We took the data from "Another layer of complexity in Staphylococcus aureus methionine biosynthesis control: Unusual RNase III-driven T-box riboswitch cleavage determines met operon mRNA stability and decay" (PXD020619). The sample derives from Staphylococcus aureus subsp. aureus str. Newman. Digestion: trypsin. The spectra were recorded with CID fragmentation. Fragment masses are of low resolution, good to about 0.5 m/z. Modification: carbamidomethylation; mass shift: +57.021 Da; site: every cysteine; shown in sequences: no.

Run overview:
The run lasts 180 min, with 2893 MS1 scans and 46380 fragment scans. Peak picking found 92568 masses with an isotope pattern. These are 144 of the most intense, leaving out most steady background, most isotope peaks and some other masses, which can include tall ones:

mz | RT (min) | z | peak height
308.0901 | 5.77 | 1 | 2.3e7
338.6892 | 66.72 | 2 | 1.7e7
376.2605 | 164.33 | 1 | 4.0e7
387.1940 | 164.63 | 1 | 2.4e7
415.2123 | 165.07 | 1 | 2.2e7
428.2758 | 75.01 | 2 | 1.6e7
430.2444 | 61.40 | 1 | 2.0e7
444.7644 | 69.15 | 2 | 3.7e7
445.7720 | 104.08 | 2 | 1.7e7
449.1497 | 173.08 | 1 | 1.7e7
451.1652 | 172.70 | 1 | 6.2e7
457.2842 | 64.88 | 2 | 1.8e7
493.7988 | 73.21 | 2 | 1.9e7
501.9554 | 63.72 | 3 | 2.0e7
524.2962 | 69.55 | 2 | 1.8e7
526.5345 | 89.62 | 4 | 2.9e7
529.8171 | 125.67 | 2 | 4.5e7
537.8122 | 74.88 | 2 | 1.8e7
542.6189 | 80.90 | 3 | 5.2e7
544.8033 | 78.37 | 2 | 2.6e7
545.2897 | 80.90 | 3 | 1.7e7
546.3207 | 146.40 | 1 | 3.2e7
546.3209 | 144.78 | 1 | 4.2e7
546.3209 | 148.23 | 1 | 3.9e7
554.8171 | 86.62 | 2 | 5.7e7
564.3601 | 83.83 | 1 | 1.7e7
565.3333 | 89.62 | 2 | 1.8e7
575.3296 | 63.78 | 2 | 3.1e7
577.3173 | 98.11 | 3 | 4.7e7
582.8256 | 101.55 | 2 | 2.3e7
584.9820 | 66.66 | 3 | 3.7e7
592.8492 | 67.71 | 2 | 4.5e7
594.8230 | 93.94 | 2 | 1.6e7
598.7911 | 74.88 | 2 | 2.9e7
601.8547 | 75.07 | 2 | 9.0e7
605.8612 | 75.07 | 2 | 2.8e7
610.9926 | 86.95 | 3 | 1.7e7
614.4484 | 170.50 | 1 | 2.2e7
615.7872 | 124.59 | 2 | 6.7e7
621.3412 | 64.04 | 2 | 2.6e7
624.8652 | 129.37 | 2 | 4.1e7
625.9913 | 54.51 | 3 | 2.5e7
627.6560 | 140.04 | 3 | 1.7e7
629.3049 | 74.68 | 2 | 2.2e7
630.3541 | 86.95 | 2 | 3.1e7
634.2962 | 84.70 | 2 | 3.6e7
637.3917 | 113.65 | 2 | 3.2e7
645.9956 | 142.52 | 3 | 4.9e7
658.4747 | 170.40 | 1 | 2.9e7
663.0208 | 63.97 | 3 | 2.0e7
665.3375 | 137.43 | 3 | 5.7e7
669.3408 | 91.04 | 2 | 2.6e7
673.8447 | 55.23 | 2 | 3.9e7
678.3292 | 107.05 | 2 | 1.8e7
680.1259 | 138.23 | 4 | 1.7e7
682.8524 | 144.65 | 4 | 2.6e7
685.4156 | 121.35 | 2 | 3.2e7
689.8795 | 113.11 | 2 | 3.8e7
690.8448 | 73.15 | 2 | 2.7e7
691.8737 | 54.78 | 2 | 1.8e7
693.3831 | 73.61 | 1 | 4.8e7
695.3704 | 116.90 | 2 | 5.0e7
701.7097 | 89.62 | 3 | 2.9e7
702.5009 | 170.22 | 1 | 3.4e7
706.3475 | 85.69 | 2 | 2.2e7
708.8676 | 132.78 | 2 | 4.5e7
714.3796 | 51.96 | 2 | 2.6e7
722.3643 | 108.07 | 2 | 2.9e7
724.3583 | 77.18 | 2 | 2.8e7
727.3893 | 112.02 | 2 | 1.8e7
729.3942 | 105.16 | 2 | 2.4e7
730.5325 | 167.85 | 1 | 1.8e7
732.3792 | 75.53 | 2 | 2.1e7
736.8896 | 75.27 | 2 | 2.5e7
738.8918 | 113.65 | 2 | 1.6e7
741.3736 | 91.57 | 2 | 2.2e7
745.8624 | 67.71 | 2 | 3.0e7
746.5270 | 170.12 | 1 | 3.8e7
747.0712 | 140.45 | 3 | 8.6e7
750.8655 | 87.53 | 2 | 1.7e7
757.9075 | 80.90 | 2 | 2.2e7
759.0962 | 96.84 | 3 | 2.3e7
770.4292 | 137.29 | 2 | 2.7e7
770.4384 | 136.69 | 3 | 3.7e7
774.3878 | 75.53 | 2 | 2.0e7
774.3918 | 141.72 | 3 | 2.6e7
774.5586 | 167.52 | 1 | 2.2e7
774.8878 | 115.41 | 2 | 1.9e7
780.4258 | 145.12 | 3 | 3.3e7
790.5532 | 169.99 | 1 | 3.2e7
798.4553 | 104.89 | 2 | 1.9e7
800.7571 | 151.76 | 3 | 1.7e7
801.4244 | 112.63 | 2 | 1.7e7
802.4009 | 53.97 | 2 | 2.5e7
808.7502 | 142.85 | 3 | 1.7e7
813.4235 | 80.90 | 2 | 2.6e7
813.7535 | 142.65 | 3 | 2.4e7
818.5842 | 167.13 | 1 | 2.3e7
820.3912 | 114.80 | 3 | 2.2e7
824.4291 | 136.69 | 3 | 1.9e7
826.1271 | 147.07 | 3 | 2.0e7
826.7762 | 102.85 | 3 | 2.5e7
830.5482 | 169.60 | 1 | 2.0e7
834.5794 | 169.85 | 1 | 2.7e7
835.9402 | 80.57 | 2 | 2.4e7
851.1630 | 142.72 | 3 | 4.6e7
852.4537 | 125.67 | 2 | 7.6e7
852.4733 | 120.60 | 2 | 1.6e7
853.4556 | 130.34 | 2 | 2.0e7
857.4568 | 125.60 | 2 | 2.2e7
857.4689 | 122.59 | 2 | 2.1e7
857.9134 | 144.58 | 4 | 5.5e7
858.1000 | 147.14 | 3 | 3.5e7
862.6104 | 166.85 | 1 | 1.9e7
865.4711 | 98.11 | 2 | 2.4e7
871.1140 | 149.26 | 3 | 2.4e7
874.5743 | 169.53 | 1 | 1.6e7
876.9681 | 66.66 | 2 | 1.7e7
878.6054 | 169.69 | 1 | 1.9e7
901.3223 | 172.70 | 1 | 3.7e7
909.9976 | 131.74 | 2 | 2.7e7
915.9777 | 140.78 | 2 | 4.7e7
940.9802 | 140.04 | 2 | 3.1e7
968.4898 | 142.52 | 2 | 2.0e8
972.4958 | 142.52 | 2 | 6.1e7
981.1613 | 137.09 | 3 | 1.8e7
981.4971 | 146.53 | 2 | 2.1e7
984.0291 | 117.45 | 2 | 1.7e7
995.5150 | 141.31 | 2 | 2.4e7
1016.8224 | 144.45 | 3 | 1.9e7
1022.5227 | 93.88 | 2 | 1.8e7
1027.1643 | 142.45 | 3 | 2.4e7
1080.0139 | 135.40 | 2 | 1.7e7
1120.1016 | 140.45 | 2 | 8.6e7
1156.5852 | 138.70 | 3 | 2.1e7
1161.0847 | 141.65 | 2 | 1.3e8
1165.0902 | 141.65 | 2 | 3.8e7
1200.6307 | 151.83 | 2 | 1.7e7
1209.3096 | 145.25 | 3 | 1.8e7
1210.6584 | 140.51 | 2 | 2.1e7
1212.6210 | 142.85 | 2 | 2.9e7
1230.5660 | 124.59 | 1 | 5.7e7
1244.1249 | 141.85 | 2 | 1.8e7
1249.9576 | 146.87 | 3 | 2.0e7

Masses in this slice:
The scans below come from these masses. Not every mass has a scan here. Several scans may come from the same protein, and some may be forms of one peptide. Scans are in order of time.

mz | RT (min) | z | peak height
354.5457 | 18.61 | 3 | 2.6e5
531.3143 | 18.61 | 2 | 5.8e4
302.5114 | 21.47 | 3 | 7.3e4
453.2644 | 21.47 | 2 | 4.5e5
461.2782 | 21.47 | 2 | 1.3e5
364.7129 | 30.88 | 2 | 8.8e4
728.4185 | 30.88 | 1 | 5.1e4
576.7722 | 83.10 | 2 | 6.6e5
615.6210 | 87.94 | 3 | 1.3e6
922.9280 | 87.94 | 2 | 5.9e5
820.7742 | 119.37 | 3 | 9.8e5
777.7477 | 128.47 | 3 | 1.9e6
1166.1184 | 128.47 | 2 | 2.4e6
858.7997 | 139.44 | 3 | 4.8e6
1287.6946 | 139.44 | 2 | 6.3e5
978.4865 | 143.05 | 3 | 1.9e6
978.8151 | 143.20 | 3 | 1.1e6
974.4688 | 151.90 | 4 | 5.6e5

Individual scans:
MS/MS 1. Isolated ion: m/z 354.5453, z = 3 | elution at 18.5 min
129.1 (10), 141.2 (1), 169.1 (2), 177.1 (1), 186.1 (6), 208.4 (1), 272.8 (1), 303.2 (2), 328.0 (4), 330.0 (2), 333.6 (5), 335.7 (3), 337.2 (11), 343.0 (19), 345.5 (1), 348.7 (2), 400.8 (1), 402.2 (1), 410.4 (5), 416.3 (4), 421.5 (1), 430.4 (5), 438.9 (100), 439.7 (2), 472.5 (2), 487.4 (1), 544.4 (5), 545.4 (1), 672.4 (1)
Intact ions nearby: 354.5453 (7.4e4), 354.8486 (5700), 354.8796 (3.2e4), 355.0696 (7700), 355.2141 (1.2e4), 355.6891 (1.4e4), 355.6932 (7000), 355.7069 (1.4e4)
Possible identities:
1. GKGFQGAIKR, confident
Protein: Large ribosomal subunit protein uL3 (rplC, A6QJ92)
Matched peaks: 186.1 b2 | 303.2 y2 | 335.7 y9+++ | 337.2 y6++ | 410.4 y7++ | 416.3 y3 | 438.9 y8++ | 544.4 y5 | 545.4 y5 isotope | 672.4 y6

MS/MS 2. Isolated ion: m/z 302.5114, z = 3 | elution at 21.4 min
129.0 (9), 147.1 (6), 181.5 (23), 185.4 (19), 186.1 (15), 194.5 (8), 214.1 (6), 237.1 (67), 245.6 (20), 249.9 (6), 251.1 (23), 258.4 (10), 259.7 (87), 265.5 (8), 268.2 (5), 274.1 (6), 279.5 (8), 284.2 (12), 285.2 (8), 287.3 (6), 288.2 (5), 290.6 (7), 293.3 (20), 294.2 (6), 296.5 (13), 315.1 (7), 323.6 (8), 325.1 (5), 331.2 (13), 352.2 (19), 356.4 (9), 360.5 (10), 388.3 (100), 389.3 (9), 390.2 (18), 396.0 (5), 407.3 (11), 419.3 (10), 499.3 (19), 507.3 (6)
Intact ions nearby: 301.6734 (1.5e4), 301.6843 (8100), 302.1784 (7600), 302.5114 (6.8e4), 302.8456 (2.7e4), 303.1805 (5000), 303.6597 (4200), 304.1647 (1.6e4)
Compared with scan 1, this peptide measures about 156.10 Da lighter. The peaks in common include scan 1's b2. Shifted by that mass: that scan's y2 to 147.1 (y1 here), y5 to 388.3 (y4 here).
Possible identities:
1. GKGFQGAIK, confident
Protein: Large ribosomal subunit protein uL3 (rplC, A6QJ92)
Matched peaks: 129.0 y1-H2O | 147.1 y1 | 186.1 b2 | 194.5 y4++ | 259.7 b5++ | 296.5 parent-H2O+++ | 331.2 y3 | 388.3 y4 | 389.3 y4 isotope | 390.2 b4

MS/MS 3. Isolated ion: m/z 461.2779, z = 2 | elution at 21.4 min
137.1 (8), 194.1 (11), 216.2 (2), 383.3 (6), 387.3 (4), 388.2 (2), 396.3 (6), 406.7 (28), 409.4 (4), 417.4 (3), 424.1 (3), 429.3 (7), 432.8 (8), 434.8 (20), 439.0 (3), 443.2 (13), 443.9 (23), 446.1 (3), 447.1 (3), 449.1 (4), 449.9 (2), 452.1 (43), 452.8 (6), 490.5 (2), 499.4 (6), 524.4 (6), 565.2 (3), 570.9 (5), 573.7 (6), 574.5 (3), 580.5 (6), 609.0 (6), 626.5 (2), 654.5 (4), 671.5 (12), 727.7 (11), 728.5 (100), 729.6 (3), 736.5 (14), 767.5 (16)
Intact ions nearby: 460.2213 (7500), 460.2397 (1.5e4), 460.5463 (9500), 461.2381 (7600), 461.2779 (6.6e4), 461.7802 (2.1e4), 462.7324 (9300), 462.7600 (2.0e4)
Possible identities:
1. GK[Label:13C(6)15N(2)]GFQGAIK[Label:13C(6)15N(2)], confident
Protein: Large ribosomal subunit protein uL3 (rplC, A6QJ92)
Matched peaks: 194.1 b2 | 396.3 y4 | 432.8 y8++ | 452.1 parent-H2O++ | 524.4 y5 | 671.5 y6 | 728.5 y7 | 729.6 y7 isotope | 767.5 b8

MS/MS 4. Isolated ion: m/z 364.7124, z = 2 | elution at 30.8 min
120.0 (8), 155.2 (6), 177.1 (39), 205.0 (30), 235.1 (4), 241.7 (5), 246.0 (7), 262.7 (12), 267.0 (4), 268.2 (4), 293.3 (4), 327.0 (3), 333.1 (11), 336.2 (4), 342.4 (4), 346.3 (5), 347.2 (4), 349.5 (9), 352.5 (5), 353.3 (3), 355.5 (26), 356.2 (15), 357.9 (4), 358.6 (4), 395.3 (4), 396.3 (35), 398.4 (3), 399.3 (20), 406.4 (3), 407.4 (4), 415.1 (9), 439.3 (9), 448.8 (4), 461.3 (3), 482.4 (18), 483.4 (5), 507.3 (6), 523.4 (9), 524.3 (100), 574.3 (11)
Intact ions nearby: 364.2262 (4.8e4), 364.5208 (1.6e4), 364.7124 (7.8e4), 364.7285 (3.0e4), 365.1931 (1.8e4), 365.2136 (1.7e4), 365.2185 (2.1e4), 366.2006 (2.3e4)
Compared with scan 3, the neutral mass is about 193.13 Da lighter. Recurring here: that scan's y4 and y5. Shifted by that mass, divided by the ion's charge: that scan's b8 to 574.3 (b6 here), y8++ to 336.2 (y6++ here).
Possible identities:
1. GFQGAIK[Label:13C(6)15N(2)], confident
Protein: Large ribosomal subunit protein uL3 (rplC, A6QJ92)
Matched peaks: 120.0 Imm-F | 155.2 y1 | 177.1 a2 | 205.0 b2 | 262.7 y5++ | 268.2 y2 | 333.1 b3 | 336.2 y6++ | 396.3 y4 | 461.3 b5 | 507.3 y5-NH3 | 524.3 y5 | 574.3 b6

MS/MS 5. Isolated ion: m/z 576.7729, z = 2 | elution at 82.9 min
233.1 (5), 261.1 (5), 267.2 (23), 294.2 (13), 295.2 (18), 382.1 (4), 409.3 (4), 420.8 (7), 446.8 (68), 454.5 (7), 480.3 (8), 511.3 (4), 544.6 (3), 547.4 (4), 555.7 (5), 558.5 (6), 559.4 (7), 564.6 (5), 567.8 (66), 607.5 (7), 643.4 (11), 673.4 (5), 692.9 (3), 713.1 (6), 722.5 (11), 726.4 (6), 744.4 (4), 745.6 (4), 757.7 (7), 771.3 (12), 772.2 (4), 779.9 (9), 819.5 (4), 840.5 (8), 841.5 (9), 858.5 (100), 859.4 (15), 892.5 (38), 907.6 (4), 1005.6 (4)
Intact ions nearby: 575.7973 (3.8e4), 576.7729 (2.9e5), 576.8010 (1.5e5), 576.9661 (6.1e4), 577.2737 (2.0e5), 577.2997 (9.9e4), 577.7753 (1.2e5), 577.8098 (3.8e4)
Possible identities:
1. FFSQYADFK, confident
Protein: Staphylococcal tandem lipoprotein (lpl9nm, A0A0H3K710)
Matched peaks: 267.2 a2 | 294.2 y2 | 295.2 b2 | 382.1 b3 | 409.3 y3 | 480.3 y4 | 567.8 parent-H2O++ | 643.4 y5 | 673.4 b5 | 726.4 b6-H2O | 744.4 b6 | 771.3 y6 | 772.2 y6 isotope | 840.5 y7-H2O | 841.5 y7-NH3 or b7-H2O | 858.5 y7 | 859.4 b7 | 1005.6 y8

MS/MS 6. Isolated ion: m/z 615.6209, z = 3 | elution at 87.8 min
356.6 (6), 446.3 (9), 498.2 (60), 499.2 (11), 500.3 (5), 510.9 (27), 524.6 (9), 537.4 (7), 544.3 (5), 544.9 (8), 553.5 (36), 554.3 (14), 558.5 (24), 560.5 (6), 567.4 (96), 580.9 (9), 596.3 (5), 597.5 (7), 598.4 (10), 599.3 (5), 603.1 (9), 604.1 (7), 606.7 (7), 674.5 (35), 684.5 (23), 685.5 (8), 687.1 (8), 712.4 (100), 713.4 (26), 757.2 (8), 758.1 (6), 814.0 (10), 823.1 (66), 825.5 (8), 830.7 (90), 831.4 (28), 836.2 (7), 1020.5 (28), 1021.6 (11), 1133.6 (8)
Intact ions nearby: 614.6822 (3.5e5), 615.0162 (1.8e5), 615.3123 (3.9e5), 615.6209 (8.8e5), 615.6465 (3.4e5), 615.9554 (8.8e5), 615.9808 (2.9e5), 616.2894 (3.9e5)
Possible identities:
1. SIGKQDFDEIVDYCR, probable
Protein: Haloacid dehalogenase-like hydrolase (NWMN_1243, A0A0H3K7X2)
Matched peaks: 356.6 y5++ | 446.3 b8++ | 498.2 y3 | 499.2 y3 isotope | 510.9 b9++ | 558.5 b10-H2O++ | 567.4 b10++ | 596.3 y4-NH3 | 674.5 b12++ | 712.4 y5 | 713.4 y5 isotope | 814.0 y13-H2O++ | 823.1 y13++ | 825.5 y6 | 836.2 b14++ | 1020.5 b9 | 1021.6 b9 isotope | 1133.6 b10

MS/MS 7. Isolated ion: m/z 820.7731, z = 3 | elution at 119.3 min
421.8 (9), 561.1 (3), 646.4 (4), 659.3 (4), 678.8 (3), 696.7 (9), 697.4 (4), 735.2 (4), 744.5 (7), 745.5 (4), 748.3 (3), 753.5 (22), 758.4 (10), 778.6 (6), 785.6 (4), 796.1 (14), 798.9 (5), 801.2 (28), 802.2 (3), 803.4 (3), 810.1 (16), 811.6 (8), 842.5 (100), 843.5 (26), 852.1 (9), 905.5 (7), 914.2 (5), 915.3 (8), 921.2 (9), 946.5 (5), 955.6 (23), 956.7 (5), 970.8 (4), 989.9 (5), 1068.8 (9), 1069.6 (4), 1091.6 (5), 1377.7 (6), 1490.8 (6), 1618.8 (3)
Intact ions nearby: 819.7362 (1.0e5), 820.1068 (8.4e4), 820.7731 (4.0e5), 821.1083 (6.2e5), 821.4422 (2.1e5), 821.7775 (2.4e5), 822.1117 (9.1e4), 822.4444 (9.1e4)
Possible identities:
1. KIGMTQVFGEN[Deamidated]GELIPVTVVEAK, probable
Protein: Large ribosomal subunit protein uL3 (rplC, A6QJ92)
Matched peaks: 421.8 y8++ | 646.4 y6 | 659.3 b6 | 696.7 b13++ | 744.5 b14-H2O++ | 753.5 b14++ | 758.4 b7 | 778.6 y15++ | 801.2 b15-H2O++ | 810.1 b15++ | 842.5 y8 | 843.5 y8 isotope | 852.1 y16++ | 905.5 b8 | 955.6 y9 | 1068.8 y10 | 1069.6 y10 isotope | 1091.6 b10 | 1618.8 b15

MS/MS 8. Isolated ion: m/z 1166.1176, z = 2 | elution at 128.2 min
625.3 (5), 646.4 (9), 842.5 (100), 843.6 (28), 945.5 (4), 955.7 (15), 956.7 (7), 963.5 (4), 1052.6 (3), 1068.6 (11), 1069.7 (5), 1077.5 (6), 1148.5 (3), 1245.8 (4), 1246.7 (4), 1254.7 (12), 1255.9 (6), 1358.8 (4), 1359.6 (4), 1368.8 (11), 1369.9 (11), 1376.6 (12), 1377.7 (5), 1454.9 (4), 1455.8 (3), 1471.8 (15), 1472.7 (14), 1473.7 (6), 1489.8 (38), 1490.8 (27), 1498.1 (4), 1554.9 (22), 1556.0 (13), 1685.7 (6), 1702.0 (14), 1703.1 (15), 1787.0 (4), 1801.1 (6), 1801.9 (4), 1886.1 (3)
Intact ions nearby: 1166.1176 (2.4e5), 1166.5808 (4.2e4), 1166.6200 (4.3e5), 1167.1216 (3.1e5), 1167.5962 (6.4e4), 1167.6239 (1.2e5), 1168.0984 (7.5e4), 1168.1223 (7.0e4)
Relative to scan 7, the neutral mass is about 129.08 Da lighter. Recurring here: scan 7's y6, y8, y9 and y10. Shifted by that mass: that scan's b15 to 1489.8 (b14 here).
Possible identities:
1. IGMTQVFGENGELIPVTVVEAK, confident
Protein: Large ribosomal subunit protein uL3 (rplC, A6QJ92)
Matched peaks: 646.4 y6 | 842.5 y8 | 843.6 y8 isotope | 945.5 b9-H2O | 955.7 y9 | 956.7 y9 isotope | 963.5 b9 | 1068.6 y10 | 1069.7 y10 isotope | 1077.5 b10 | 1246.7 b12-NH3 | 1254.7 y12 | 1255.9 y12 isotope | 1358.8 b13-H2O | 1368.8 y13 | 1369.9 y13 isotope | 1376.6 b13 | 1377.7 b13 isotope | 1471.8 b14-H2O | 1489.8 b14 | 1490.8 b14 isotope | 1554.9 y15 | 1556.0 y15 isotope | 1702.0 y16 | 1703.1 y16 isotope | 1787.0 b17 | 1801.1 y17 | 1801.9 y17 isotope | 1886.1 b18

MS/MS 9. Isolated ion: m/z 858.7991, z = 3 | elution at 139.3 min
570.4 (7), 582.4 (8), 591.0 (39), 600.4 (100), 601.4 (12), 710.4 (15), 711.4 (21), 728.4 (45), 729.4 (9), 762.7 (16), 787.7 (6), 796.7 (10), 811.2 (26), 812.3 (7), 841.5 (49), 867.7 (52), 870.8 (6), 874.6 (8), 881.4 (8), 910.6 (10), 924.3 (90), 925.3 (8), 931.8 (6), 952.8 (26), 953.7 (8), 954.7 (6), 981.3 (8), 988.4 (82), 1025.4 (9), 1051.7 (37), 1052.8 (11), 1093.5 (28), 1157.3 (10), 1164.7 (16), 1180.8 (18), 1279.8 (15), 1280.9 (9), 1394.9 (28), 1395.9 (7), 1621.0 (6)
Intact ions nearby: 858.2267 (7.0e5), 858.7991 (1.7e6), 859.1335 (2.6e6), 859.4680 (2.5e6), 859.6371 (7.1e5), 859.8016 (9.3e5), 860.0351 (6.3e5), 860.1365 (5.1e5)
Possible identities:
1. AAIFDAHLLVLDDPELIQPIQDK, confident
Protein: Phosphoenolpyruvate-protein phosphotransferase (ptsI, P51183)
Matched peaks: 582.4 y5-H2O | 591.0 y10++ | 600.4 y5 | 601.4 y5 isotope | 710.4 y6-H2O | 711.4 y6-NH3 | 728.4 y6 | 729.4 y6 isotope | 762.7 y13++ | 811.2 b15++ | 841.5 y7 | 867.7 b16++ | 924.3 b17++ | 988.4 b18++ | 1051.7 b10 | 1052.8 b10 isotope | 1093.5 b20++ | 1157.3 b21++ | 1164.7 b11 | 1180.8 y10 | 1279.8 b12 | 1280.9 b12 isotope | 1394.9 b13 | 1395.9 b13 isotope | 1621.0 b15

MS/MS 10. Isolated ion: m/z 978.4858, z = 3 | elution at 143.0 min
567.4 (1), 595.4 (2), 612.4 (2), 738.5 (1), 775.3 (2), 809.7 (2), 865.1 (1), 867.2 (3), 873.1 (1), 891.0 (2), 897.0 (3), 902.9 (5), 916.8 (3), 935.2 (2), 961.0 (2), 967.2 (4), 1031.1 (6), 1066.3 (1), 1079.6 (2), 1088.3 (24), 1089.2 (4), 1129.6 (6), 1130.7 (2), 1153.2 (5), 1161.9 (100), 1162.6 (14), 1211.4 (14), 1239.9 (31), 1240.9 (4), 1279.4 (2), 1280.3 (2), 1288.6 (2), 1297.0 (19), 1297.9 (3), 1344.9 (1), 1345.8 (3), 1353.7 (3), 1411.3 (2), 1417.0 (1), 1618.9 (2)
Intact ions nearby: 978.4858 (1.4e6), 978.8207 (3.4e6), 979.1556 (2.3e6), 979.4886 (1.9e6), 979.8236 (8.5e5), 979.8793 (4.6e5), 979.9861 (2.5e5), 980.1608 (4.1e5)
Possible identities:
1. IDLNGVFNDNVDATTSKPFFLEFMAK, probable
Protein: Haloacid dehalogenase-like hydrolase (NWMN_1243, A0A0H3K7X2)
Matched peaks: 595.4 b6-NH3 | 612.4 b6 | 809.7 y14++ | 867.2 y15++ | 902.9 b17++ | 916.8 y16++ | 1031.1 y18++ | 1088.3 y19++ | 1129.6 y9 | 1130.7 y9 isotope | 1161.9 y20++ | 1211.4 y21++ | 1239.9 y22++ | 1297.0 y23++

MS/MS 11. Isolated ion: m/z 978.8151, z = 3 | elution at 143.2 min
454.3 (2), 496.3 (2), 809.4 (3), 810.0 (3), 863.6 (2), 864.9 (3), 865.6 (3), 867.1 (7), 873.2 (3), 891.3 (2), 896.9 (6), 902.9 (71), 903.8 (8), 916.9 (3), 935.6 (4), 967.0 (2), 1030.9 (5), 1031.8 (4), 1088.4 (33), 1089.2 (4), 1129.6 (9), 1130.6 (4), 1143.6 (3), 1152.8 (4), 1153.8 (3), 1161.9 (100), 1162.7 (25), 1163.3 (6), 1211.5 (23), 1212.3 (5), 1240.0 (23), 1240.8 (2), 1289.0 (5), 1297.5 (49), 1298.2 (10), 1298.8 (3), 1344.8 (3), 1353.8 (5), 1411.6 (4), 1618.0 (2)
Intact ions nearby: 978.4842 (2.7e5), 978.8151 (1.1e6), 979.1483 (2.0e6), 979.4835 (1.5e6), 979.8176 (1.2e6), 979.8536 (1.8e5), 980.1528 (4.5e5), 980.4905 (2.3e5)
Possible identities:
1. IDLNGVFN[Deamidated]DNVDATTSKPFFLEFMAK, unlikely
2. IDLNGVFNDN[Deamidated]VDATTSKPFFLEFMAK, unlikely
The doubt is over which residue is modified.
Protein: Haloacid dehalogenase-like hydrolase (NWMN_1243, A0A0H3K7X2), if the peptide is right
Matched peaks (top candidate): 496.3 y4 | 809.4 y14++ | 867.1 y15++ | 902.9 y24+++ | 1030.9 y18++ | 1088.4 y19++ | 1129.6 y9 | 1130.6 y9 isotope | 1161.9 y20++ | 1240.0 y22++ | 1297.5 y23++ | 1353.8 y24++ | 1618.0 y14

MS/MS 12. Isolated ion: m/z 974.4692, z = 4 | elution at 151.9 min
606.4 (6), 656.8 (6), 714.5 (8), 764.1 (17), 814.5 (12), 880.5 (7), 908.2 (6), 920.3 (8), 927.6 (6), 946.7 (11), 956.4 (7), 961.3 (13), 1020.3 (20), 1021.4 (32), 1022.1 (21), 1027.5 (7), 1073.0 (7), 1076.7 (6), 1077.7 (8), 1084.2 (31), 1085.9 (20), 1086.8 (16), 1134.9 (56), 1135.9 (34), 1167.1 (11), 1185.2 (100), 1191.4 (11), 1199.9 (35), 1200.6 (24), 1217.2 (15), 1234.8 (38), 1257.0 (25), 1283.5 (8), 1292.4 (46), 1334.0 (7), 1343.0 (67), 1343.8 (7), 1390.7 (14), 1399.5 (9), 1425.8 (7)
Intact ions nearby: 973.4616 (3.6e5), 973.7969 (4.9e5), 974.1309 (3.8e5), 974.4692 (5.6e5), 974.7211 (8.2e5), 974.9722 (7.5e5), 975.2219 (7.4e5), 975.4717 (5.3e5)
Possible identities:
1. IKNENANAATALTDVTTQFVTIFESMDNEYMKER, probable
Protein: Phosphoenolpyruvate-protein phosphotransferase (ptsI, P51183)
Matched peaks: 606.4 b12++ | 656.8 b13++ | 714.5 b14++ | 764.1 b15++ | 814.5 b16++ | 920.3 b18-H2O++ | 946.7 y15++ | 1020.3 y16++ | 1027.5 b10 | 1084.2 y17++ or y8 | 1134.9 y18++ | 1185.2 y19++ | 1234.8 y20++ | 1283.5 y21-NH3++ or y21-H2O++ | 1292.4 y21++ | 1343.0 y22++ | 1399.5 y23++ | 1425.8 y24-H2O++

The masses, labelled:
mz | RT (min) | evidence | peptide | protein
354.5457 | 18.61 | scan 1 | GKGFQGAIKR | rplC
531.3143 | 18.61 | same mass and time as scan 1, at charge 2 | GKGFQGAIKR | rplC
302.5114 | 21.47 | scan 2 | GKGFQGAIK | rplC
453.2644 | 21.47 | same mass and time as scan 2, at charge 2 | GKGFQGAIK | rplC
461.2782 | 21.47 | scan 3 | GK[Label:13C(6)15N(2)]GFQGAIK[Label:13C(6)15N(2)] | rplC
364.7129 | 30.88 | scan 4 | GFQGAIK[Label:13C(6)15N(2)] | rplC
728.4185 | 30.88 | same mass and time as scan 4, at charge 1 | GFQGAIK[Label:13C(6)15N(2)] | rplC
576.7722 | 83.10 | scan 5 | FFSQYADFK | lpl9nm
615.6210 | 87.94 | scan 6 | SIGKQDFDEIVDYCR | Haloacid dehalogenase-like hydrolase (A0A0H3K7X2)
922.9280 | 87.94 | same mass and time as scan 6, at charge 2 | SIGKQDFDEIVDYCR | Haloacid dehalogenase-like hydrolase (A0A0H3K7X2)
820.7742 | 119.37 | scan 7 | KIGMTQVFGEN[Deamidated]GELIPVTVVEAK | rplC
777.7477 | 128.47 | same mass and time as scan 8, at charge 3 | IGMTQVFGENGELIPVTVVEAK | rplC
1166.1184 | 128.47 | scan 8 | IGMTQVFGENGELIPVTVVEAK | rplC
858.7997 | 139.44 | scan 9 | AAIFDAHLLVLDDPELIQPIQDK | ptsI
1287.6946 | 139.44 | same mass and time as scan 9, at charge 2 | AAIFDAHLLVLDDPELIQPIQDK | ptsI
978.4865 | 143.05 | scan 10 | IDLNGVFNDNVDATTSKPFFLEFMAK | Haloacid dehalogenase-like hydrolase (A0A0H3K7X2)
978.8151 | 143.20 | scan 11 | IDLNGVFN[Deamidated]DNVDATTSKPFFLEFMAK (only a guess) | Haloacid dehalogenase-like hydrolase (A0A0H3K7X2), if the peptide is right
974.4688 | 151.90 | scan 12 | IKNENANAATALTDVTTQFVTIFESMDNEYMKER | ptsI

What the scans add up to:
- Scans 1, 2, 3, 4, 7 and 8: 5 peptides of Large ribosomal subunit protein uL3 (rplC, A6QJ92). These scans cover residues 9-31 and 124-133 of its 220 residues.
- Scans 6 and 10: 2 peptides of Haloacid dehalogenase-like hydrolase (NWMN_1243, A0A0H3K7X2). These scans cover residues 88-102 and 167-192 of its 267 residues. Scan 11 may belong here too.
- Scans 9 and 12: 2 peptides of Phosphoenolpyruvate-protein phosphotransferase (ptsI, P51183). These scans cover residues 72-128 of its 572 residues.